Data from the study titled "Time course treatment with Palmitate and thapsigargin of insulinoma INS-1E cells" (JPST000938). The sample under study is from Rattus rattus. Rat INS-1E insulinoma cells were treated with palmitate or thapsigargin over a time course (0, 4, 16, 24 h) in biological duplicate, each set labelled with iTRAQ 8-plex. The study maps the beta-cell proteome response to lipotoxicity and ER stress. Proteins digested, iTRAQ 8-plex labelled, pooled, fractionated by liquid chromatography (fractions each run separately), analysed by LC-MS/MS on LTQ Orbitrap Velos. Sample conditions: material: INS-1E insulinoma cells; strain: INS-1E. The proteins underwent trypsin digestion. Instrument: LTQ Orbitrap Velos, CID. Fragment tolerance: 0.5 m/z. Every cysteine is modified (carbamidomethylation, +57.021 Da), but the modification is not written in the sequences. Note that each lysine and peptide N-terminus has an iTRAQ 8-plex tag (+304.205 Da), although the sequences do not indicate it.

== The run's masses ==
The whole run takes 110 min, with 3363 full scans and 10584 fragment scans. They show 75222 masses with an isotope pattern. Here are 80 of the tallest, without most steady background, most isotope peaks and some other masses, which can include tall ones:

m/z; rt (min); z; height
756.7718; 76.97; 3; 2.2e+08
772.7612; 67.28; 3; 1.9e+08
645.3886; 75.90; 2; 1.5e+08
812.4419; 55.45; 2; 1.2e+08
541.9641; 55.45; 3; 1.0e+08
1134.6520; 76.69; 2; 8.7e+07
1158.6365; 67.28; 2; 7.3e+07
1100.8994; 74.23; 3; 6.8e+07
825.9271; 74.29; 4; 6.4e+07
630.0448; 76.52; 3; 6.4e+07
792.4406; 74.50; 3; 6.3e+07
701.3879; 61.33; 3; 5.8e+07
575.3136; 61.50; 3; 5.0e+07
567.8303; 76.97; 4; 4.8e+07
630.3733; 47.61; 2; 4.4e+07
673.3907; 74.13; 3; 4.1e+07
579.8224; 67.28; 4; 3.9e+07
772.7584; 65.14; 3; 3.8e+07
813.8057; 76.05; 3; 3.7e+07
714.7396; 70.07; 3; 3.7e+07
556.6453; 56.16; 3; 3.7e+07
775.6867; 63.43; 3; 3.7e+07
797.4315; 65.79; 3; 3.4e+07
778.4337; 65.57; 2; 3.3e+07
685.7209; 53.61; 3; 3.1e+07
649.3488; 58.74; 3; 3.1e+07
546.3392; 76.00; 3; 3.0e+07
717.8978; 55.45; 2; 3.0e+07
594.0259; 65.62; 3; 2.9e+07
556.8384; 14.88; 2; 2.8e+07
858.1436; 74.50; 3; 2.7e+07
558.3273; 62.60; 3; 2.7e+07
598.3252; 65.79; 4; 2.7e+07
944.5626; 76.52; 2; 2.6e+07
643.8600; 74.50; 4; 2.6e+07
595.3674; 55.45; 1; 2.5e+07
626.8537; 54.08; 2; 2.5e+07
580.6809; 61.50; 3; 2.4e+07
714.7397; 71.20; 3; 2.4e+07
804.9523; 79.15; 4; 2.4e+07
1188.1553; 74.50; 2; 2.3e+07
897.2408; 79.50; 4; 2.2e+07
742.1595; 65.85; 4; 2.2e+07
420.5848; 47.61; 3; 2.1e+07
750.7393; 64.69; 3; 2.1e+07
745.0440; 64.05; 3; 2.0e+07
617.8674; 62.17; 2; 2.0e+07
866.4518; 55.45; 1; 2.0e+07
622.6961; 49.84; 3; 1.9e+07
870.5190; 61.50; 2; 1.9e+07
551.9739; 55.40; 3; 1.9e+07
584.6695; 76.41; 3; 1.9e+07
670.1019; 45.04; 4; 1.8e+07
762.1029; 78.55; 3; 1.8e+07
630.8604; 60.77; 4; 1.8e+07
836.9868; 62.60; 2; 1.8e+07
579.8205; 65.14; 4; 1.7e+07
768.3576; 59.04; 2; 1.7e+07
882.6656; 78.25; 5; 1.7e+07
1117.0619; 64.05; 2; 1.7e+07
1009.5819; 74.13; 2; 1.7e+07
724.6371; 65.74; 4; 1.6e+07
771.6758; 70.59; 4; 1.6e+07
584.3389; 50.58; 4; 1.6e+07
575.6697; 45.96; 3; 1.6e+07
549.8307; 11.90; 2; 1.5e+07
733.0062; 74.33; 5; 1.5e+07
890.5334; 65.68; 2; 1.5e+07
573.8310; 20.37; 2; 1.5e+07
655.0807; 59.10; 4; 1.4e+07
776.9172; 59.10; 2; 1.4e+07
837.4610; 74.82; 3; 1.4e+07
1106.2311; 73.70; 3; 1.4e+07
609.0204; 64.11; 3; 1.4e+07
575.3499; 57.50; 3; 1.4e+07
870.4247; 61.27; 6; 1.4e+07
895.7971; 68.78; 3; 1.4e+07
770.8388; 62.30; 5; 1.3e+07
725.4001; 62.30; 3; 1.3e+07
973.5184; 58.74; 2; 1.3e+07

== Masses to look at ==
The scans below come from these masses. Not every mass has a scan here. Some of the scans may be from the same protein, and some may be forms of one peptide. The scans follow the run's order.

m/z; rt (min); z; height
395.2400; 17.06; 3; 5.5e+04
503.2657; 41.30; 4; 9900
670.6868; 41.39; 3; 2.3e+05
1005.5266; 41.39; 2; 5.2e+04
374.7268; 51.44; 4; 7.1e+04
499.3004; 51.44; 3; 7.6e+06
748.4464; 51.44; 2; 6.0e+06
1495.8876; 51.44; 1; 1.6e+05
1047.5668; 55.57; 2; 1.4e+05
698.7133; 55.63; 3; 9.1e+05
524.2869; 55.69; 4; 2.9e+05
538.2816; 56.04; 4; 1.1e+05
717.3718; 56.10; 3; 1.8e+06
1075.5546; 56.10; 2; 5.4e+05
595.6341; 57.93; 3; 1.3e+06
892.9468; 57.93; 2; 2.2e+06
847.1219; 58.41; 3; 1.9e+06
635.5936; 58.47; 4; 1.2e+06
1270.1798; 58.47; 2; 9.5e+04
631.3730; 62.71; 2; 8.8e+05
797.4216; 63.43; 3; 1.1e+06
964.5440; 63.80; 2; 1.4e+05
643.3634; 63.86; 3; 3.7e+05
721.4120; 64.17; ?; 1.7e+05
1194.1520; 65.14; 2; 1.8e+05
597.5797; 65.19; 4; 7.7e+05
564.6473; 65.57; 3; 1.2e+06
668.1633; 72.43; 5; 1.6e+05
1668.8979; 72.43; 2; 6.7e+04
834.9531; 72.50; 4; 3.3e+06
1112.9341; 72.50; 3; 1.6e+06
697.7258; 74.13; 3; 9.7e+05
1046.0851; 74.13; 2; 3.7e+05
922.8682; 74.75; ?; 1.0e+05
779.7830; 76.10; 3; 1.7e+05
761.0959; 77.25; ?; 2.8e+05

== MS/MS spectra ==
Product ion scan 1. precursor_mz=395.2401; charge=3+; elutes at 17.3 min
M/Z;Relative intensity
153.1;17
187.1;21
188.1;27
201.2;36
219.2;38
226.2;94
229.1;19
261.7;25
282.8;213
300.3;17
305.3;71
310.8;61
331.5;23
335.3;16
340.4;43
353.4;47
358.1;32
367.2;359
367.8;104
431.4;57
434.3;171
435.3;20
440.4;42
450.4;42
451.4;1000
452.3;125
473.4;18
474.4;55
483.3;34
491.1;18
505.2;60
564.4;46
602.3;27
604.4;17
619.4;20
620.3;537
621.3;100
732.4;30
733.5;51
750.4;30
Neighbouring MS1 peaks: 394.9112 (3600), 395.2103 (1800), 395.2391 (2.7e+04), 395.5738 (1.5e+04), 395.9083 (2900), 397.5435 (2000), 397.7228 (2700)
Suggested sequence: FLPSFLR [45%]
Fragment matches:
367.2: y6++
732.4: y6
261.7: y4++
619.4: y5

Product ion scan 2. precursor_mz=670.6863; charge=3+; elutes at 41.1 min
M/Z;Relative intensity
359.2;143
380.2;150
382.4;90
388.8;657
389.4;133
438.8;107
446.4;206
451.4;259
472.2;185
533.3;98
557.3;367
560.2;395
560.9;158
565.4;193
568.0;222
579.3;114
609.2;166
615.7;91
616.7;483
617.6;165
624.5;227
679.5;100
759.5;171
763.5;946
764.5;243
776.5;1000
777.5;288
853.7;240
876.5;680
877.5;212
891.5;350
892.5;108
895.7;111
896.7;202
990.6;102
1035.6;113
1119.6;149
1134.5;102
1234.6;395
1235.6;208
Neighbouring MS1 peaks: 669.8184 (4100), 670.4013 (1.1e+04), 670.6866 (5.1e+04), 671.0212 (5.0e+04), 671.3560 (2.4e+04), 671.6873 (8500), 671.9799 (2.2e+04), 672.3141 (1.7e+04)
Suggested sequence: CNAIINEDPNNK [99%]
Fragment matches:
776.5: y4
763.5: b4
876.5: b5
388.8: y4++
1234.6: b8
560.2: b7++
891.5: y5
777.5: y4 13C
451.4: y1
764.5: b4 13C
624.5: y8++
568.0: y7++
877.5: b5 13C
1235.6: b8 13C
446.4: y5++
565.4: y2
759.5: y4-NH3
1119.6: b7
579.3: b2
892.5: y5 13C
438.8: b5++
1134.5: y7
990.6: b6
679.5: y3
382.4: b4++

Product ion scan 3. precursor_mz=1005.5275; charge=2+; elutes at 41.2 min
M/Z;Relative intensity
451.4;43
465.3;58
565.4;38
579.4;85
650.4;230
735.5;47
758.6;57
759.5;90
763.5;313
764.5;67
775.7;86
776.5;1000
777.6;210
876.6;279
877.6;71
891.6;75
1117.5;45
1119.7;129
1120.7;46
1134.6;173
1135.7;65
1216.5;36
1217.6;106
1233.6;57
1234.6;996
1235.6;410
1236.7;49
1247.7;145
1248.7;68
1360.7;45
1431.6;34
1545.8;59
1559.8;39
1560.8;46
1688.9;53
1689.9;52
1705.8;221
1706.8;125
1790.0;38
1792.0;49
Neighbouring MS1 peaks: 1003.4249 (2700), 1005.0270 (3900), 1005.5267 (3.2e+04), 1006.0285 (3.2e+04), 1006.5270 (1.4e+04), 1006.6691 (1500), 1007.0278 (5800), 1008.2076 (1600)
Same neutral mass as scan 2, in a different charge state and at about the same time. Shared peaks include that scan's b5, b7, b8, y1, y2, y4, y5 and y7.
Suggested sequence: CNAIINEDPNNK [99%]
Fragment matches:
776.5: y4
1234.6: b8
1235.6: b8 13C
763.5: b4
876.6: b5
650.4: b3
777.6: y4 13C
1134.6: y7
1247.7: y8
1119.7: b7
1217.6: b8-NH3
759.5: y4-NH3
579.4: b2
891.6: y5
877.6: b5 13C
1248.7: y8 13C
764.5: b4 13C
1135.7: y7 13C
1545.8: y11
465.3: b1
758.6: y4-H2O
735.5: a4
1560.8: b11 13C
1120.7: b7 13C
1360.7: y9
451.4: y1
1559.8: b11
565.4: y2

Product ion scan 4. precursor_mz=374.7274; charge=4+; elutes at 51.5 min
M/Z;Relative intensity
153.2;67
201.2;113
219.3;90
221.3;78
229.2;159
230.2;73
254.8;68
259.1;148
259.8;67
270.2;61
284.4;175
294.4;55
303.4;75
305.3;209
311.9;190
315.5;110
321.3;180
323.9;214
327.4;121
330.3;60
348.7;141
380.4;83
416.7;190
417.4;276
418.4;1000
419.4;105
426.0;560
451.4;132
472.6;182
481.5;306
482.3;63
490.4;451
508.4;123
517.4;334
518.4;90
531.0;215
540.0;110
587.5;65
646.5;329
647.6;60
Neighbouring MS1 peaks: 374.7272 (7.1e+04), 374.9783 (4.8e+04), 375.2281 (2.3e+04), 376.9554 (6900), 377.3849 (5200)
Suggested sequence: LVEIDNGK [99%]
Fragment matches:
418.4: b1
426.0: y5++
490.4: y6++ or y2-H2O
517.4: b2
646.5: b3
481.5: y6-H2O++
531.0: y7-H2O++
311.9: y3++
451.4: y1
508.4: y2
540.0: y7++
419.4: b1 13C
518.4: b2 13C
380.4: b4++
254.8: y2++
647.6: b3 13C

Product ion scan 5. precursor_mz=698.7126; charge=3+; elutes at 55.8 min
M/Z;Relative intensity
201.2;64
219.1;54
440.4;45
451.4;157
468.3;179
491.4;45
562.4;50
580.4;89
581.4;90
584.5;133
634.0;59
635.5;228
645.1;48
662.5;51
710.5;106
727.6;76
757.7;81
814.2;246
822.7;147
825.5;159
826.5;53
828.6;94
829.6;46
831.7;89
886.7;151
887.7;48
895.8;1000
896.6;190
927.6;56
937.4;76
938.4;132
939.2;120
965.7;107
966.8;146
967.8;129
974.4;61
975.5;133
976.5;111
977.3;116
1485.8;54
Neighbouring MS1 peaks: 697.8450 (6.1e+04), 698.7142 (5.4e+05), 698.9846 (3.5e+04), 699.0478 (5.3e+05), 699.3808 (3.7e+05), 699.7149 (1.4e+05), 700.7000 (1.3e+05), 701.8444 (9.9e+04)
Suggested sequence: YLEDRGEVTFEK [99%]
Fragment matches:
814.2: y11++
635.5: y8++
468.3: b1
825.5: b4
451.4: y1
822.7: b11++
584.5: b7++
710.5: b3
828.6: y4
581.4: b2
580.4: y2
757.7: y10++
727.6: y3
634.0: b8++
927.6: y5
826.5: b4 13C
562.4: y2-H2O
829.6: y4 13C
440.4: a1
491.4: b5++

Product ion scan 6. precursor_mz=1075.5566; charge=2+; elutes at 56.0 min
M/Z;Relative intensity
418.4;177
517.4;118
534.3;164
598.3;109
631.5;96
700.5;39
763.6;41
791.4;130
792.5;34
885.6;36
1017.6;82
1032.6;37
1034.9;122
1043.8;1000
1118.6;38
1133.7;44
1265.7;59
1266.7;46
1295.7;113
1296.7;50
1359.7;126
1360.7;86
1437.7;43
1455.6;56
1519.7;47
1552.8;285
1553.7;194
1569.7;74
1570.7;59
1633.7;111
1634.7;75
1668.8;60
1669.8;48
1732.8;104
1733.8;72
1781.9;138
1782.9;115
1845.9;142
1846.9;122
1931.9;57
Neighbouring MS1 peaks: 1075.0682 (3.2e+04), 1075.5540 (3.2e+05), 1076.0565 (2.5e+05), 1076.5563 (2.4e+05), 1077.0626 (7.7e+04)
Suggested sequence: LVNCPETFTADM[Oxidation]K [99%]
Fragment matches:
1552.8: b11
1553.7: b11 13C
418.4: b1
791.4: b4
1359.7: y9
517.4: b2
1633.7: y11
598.3: y2
1732.8: y12
631.5: b3
1360.7: y9 13C
1017.6: b6
1634.7: y11 13C
1733.8: y12 13C
1265.7: b8
1519.7: y10
1266.7: b8 13C
1133.7: y7
1437.7: b10
763.6: a4
1118.6: b7
1032.6: y6
885.6: y5
792.5: b4 13C

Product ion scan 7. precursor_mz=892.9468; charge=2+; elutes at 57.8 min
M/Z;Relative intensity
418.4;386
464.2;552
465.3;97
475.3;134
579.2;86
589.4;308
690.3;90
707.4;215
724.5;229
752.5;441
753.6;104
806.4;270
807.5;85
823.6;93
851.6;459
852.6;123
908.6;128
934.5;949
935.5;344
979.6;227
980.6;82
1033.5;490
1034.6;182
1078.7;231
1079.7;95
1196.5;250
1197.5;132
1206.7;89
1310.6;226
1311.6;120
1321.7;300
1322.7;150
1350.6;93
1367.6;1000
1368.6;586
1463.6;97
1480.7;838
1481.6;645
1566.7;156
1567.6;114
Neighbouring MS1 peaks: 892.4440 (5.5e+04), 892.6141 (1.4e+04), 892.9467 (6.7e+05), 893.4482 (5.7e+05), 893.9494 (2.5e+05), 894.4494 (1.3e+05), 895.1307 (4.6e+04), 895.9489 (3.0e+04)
Suggested sequence: LGNYVGAVQDCER [99%]
Fragment matches:
1367.6: y12
934.5: y8
1368.6: y12 13C
464.2: y3
1033.5: y9
851.6: b5
752.5: b4
418.4: b1
935.5: y8 13C
589.4: b3
1321.7: b10
806.4: y6
1196.5: y10
1078.7: b8
724.5: a4
979.6: b7
1310.6: y11
707.4: y5
1034.6: y9 13C
1322.7: b10 13C
475.3: b2
1197.5: y10 13C
908.6: b6
852.6: b5 13C
1311.6: y11 13C
753.6: b4 13C
465.3: y3 13C
1079.7: b8 13C
1350.6: y12-NH3
823.6: a5
690.3: y5-NH3
1206.7: b9
579.2: y4
807.5: y6 13C
980.6: b7 13C

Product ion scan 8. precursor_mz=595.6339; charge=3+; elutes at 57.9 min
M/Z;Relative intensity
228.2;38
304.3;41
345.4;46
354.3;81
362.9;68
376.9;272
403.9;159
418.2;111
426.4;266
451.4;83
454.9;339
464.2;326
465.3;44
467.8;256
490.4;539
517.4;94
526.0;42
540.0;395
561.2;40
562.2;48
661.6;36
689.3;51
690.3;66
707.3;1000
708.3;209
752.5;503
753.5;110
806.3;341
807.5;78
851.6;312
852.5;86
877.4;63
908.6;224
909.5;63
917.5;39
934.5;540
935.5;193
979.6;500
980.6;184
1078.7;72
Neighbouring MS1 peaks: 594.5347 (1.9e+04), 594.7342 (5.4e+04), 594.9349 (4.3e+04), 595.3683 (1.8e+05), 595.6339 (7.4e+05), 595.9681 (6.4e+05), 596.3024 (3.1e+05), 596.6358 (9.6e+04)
The same neutral mass as scan 7, in a different charge state and at about the same time. Recurring here: scan 7's b5, b6, b7, b8, y3, y5, y6 and y8.
Suggested sequence: LGNYVGAVQDCER [99%]
Fragment matches:
707.3: y5
934.5: y8
490.4: b7++
752.5: b4
979.6: b7
540.0: b8++
806.3: y6
454.9: b6++
464.2: y3
851.6: b5
376.9: b4++
426.4: b5++
467.8: y8++
908.6: b6
708.3: y5 13C
935.5: y8 13C
980.6: b7 13C
403.9: y6++
418.2: b1
753.5: b4 13C
517.4: y9++
852.5: b5 13C
354.3: y5++
807.5: y6 13C
1078.7: b8
690.3: y5-NH3
909.5: b6 13C
877.4: y7
689.3: y5-H2O
562.2: y4-NH3
465.3: y3 13C
304.3: y2
561.2: y4-H2O
917.5: y8-NH3
661.6: b10++

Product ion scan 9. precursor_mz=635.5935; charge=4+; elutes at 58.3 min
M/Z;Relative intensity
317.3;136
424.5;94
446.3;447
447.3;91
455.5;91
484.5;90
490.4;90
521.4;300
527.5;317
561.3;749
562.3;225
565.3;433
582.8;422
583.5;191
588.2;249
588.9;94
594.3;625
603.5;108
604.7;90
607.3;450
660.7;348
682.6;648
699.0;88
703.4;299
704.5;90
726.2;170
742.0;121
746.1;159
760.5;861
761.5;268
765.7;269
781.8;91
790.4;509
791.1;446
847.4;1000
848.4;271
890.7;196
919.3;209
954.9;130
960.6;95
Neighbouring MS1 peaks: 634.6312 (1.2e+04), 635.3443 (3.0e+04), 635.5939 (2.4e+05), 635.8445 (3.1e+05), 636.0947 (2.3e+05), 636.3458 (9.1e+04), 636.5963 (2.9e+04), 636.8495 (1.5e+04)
Suggested sequence: ANLEKAQSELSGAADEAAR [99%]
Fragment matches:
847.4: y9 or b10++
760.5: y8
561.3: y5
682.6: b7++
790.4: b9++
446.3: y4
582.8: b5++
703.4: y7
761.5: y8 13C
562.3: y5 13C
919.3: b12++
890.7: b11++
726.2: b8++
317.3: y3
954.9: b13++
603.5: b3 or y15+++
960.6: y10
424.5: y9++
588.9: y12++
447.3: y4 13C
704.5: y7 13C
490.4: b2

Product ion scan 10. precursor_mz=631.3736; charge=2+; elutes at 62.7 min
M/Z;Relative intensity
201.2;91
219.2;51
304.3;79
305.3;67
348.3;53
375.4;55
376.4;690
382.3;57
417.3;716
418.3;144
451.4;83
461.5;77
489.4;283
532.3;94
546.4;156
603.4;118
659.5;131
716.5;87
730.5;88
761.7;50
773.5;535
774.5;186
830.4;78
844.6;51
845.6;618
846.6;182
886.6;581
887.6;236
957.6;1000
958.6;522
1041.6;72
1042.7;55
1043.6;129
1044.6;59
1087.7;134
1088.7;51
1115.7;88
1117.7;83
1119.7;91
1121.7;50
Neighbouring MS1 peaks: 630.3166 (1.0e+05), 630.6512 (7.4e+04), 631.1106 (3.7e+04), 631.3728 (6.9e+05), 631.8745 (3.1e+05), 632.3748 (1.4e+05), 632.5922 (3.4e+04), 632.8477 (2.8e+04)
Suggested sequence: ALGLADLER [99%]
Fragment matches:
417.3: y3
376.4: b1
845.6: b6
886.6: y8
773.5: y7
489.4: b2
887.6: y8 13C
774.5: y7 13C
846.6: b6 13C
546.4: b3
418.3: y3 13C
1087.7: b8
659.5: b4
603.4: y5
532.3: y4
730.5: b5
716.5: y6
304.3: y2
461.5: a2
348.3: a1
1088.7: b8 13C

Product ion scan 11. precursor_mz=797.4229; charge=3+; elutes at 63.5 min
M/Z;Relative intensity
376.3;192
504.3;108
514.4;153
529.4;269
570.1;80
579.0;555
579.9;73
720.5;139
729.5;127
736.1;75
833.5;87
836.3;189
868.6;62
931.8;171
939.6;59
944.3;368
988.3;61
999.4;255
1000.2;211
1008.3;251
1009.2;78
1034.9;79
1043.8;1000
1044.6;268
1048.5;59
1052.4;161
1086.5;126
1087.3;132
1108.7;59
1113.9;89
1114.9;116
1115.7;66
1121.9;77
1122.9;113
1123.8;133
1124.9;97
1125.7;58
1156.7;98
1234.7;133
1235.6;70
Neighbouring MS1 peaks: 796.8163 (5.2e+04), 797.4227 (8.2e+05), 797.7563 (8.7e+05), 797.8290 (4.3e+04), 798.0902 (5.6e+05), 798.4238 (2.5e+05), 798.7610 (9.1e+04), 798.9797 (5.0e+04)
Suggested sequence: AQSELSGAADEAARAEIQIR [99%]
Fragment matches:
579.0: y10++
944.3: y18++
529.4: y4
1008.3: y19++
376.3: b1
836.3: y16++
931.8: b16++
1052.4: b18++
514.4: y9++
720.5: b4
1234.7: b10
729.5: y6
504.3: b2
1156.7: y10
833.5: b5
736.1: y14++
1235.6: b10 13C
868.6: y7-NH3
988.3: b17++
939.6: y8-NH3
1048.5: b8
1108.7: b19++

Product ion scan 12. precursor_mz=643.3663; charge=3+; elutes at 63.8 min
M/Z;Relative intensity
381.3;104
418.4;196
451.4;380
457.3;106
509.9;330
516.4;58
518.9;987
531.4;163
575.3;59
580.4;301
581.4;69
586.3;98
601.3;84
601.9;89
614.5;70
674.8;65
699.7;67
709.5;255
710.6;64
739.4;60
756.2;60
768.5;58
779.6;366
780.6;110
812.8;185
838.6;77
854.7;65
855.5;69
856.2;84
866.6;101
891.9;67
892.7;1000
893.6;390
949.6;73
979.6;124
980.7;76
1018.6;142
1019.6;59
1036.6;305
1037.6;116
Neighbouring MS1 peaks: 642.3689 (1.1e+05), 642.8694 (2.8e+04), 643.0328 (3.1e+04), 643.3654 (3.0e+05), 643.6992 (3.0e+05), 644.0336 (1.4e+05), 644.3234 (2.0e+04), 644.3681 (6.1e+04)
Suggested sequence: ILTM[Oxidation]IPTEEEK [99%]
Fragment matches:
892.7: b5
518.9: y6++
893.6: b5 13C
451.4: y1
779.6: b4
509.9: y6-H2O++
1036.6: y6
580.4: y2
709.5: y3
418.4: b1
531.4: b2
1018.6: y6-H2O
1037.6: y6 13C
780.6: b4 13C
838.6: y4
614.5: b3-H2O
581.4: y2 13C
699.7: y9++
710.6: y3 13C
739.4: b10++
756.2: y10++
575.3: y7++

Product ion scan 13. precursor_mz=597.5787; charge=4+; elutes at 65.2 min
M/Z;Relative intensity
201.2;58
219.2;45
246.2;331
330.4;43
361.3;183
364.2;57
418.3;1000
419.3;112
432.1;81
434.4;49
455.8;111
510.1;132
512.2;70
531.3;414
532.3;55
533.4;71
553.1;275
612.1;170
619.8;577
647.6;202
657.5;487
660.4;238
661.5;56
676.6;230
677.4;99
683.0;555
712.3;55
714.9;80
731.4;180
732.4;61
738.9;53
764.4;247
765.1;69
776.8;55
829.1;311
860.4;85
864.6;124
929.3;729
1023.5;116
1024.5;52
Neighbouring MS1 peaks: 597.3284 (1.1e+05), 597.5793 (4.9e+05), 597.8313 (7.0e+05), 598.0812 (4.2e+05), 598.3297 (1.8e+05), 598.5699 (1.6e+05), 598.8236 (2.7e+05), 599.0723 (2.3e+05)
Suggested sequence: EVSGIKAAYEAELGDAR [99%]
Fragment matches:
418.3: y4
929.3: b12++
683.0: b8++
531.3: y5
246.2: y2
829.1: b10++
764.4: b9++
660.4: y6
647.6: b7++
361.3: y3
731.4: y7
612.1: b6++
864.6: b11++
1023.5: y9
419.3: y4 13C
860.4: y8
533.4: b2
512.2: y9++
732.4: y7 13C
661.5: y6 13C
532.3: y5 13C
1024.5: y9 13C
434.4: b1

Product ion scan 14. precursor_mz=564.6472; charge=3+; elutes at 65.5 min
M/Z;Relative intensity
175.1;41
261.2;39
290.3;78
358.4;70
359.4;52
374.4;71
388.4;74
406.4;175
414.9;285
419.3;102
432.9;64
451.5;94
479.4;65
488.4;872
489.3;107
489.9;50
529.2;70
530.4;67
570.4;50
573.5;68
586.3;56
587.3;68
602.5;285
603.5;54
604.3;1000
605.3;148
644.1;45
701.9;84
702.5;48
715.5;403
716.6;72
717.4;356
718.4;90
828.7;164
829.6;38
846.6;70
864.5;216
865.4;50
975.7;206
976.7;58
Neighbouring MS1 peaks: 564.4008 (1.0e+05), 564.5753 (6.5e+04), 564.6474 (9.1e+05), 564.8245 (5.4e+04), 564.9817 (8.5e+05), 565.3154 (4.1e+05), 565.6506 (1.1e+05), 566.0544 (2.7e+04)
Suggested sequence: TPVLLM[Oxidation]LGQEDR [99%]
Fragment matches:
604.3: y5
488.4: b6++
715.5: b4
717.4: y6
414.9: b5++
602.5: b3
864.5: y7
975.7: b6
406.4: b1
828.7: b5
605.3: y5 13C
419.3: y3
718.4: y6 13C
701.9: b10++
290.3: y2
716.6: b4 13C
587.3: y5-NH3
573.5: b8++
479.4: b6-H2O++
432.9: y7++
976.7: b6 13C
603.5: b3 13C
865.4: y7 13C
644.1: y11++
175.1: y1
829.6: b5 13C

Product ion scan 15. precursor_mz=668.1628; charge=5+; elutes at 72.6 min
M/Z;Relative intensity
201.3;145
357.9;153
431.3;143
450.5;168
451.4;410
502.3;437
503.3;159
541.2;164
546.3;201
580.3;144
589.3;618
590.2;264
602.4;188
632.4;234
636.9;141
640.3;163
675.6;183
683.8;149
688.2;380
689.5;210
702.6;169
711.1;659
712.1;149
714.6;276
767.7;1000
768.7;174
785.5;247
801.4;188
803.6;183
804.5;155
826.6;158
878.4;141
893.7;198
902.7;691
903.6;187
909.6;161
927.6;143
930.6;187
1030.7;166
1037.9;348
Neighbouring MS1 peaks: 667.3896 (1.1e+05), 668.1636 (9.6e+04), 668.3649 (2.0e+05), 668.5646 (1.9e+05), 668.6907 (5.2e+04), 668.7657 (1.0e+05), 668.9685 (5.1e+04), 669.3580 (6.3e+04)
Suggested sequence: YKPAPLAALPNTLDPAEYDVSPETR [90%]
Fragment matches:
767.7: b9++
902.7: y16++
711.1: b8++
589.3: y5
502.3: y4
688.2: y6
1037.9: b14++
590.2: y5 13C
632.4: y11++
803.6: y7
675.6: b7++
640.3: b6++
503.3: y4 13C

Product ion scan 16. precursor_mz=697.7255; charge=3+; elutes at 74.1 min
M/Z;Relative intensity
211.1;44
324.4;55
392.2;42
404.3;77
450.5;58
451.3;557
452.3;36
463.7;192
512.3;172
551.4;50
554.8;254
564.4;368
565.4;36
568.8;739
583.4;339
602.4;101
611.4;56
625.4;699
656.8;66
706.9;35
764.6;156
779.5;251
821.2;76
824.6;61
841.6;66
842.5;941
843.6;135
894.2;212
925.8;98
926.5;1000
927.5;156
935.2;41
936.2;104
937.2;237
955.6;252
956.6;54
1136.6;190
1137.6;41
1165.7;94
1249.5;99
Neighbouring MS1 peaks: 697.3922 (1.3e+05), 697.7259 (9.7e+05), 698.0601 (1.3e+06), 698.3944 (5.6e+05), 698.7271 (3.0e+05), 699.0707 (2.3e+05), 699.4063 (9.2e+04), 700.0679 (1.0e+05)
Suggested sequence: VM[Oxidation]EVM[Oxidation]PLIYDLK [99%]
Fragment matches:
926.5: b5
842.5: y4
568.8: b7++
625.4: b8++
451.3: y1
564.4: y2
583.4: y7++
955.6: y5
779.5: b4
463.7: b5++
1136.6: b7
512.3: b6++
764.6: b10++
927.5: b5 13C
843.6: y4 13C
1165.7: y7
404.3: b1
821.2: b11++
656.8: y8++
824.6: y4-H2O
956.6: y5 13C
551.4: b2
1137.6: b7 13C
452.3: y1 13C
565.4: y2 13C

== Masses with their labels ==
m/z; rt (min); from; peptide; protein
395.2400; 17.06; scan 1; FLPSFLR (only a guess); Herc1, if the peptide is right
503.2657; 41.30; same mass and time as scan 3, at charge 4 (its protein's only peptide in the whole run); CNAIINEDPNNK; Kif1a (rests on one peptide)
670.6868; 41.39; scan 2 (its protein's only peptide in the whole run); CNAIINEDPNNK; Kif1a (rests on one peptide)
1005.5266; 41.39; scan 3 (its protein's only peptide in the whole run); CNAIINEDPNNK; Kif1a (rests on one peptide)
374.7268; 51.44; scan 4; LVEIDNGK; Lmna
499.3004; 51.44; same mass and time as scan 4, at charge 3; LVEIDNGK; Lmna
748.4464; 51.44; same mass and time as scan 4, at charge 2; LVEIDNGK; Lmna
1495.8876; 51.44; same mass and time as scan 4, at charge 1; LVEIDNGK; Lmna
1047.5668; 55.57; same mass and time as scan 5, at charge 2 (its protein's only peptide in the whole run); YLEDRGEVTFEK; Grk2 (rests on one peptide)
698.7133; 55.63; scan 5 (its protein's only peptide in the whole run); YLEDRGEVTFEK; Grk2 (rests on one peptide)
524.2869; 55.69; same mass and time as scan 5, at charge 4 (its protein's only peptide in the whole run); YLEDRGEVTFEK; Grk2 (rests on one peptide)
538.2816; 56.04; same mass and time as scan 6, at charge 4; LVNCPETFTADM[Oxidation]K; Pdpr
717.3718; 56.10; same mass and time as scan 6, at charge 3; LVNCPETFTADM[Oxidation]K; Pdpr
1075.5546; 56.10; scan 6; LVNCPETFTADM[Oxidation]K; Pdpr
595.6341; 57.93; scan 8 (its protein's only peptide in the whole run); LGNYVGAVQDCER; Sgta (rests on one peptide)
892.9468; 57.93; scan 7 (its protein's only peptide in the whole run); LGNYVGAVQDCER; Sgta (rests on one peptide)
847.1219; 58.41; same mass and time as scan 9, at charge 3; ANLEKAQSELSGAADEAAR; Atp5f1d
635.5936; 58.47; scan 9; ANLEKAQSELSGAADEAAR; Atp5f1d
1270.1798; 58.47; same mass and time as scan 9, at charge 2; ANLEKAQSELSGAADEAAR; Atp5f1d
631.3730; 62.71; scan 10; ALGLADLER; Herc1
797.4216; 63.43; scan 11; AQSELSGAADEAARAEIQIR; Atp5f1d
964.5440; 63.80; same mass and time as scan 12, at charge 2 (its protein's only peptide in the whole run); ILTM[Oxidation]IPTEEEK; Fhod3 (rests on one peptide)
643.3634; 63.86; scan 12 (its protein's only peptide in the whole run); ILTM[Oxidation]IPTEEEK; Fhod3 (rests on one peptide)
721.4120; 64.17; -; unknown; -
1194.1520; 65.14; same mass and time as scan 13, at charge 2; EVSGIKAAYEAELGDAR; Lmna
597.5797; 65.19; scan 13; EVSGIKAAYEAELGDAR; Lmna
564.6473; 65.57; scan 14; TPVLLM[Oxidation]LGQEDR; Apeh
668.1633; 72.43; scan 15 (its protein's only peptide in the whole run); YKPAPLAALPNTLDPAEYDVSPETR; Ndufb4 (rests on one peptide)
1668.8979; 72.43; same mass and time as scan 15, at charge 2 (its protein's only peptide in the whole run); YKPAPLAALPNTLDPAEYDVSPETR; Ndufb4 (rests on one peptide)
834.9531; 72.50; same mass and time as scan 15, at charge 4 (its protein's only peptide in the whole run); YKPAPLAALPNTLDPAEYDVSPETR; Ndufb4 (rests on one peptide)
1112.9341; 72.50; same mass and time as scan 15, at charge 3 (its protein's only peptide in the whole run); YKPAPLAALPNTLDPAEYDVSPETR; Ndufb4 (rests on one peptide)
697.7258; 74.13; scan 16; VM[Oxidation]EVM[Oxidation]PLIYDLK; Pdpr
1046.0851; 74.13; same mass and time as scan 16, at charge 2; VM[Oxidation]EVM[Oxidation]PLIYDLK; Pdpr
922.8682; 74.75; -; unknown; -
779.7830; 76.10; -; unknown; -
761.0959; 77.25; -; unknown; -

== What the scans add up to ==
- Scans 4 and 13: 2 peptides of Prelamin-A/C (Lmna, P48679, Rattus norvegicus). These scans cover residues 73-89 and 226-233 of its 665 residues.
- Scans 6 and 16: 2 peptides of Pyruvate dehydrogenase phosphatase regulatory subunit, mitochondrial (Pdpr, A0A8I5ZQQ3, Rattus norvegicus). These scans cover residues 403-415 and 483-494 of its 928 residues.
- Scans 9 and 11: 2 peptides of ATP synthase F(1) complex subunit delta, mitochondrial (Atp5f1d, P35434, Rattus norvegicus). These scans cover residues 132-156 of its 168 residues.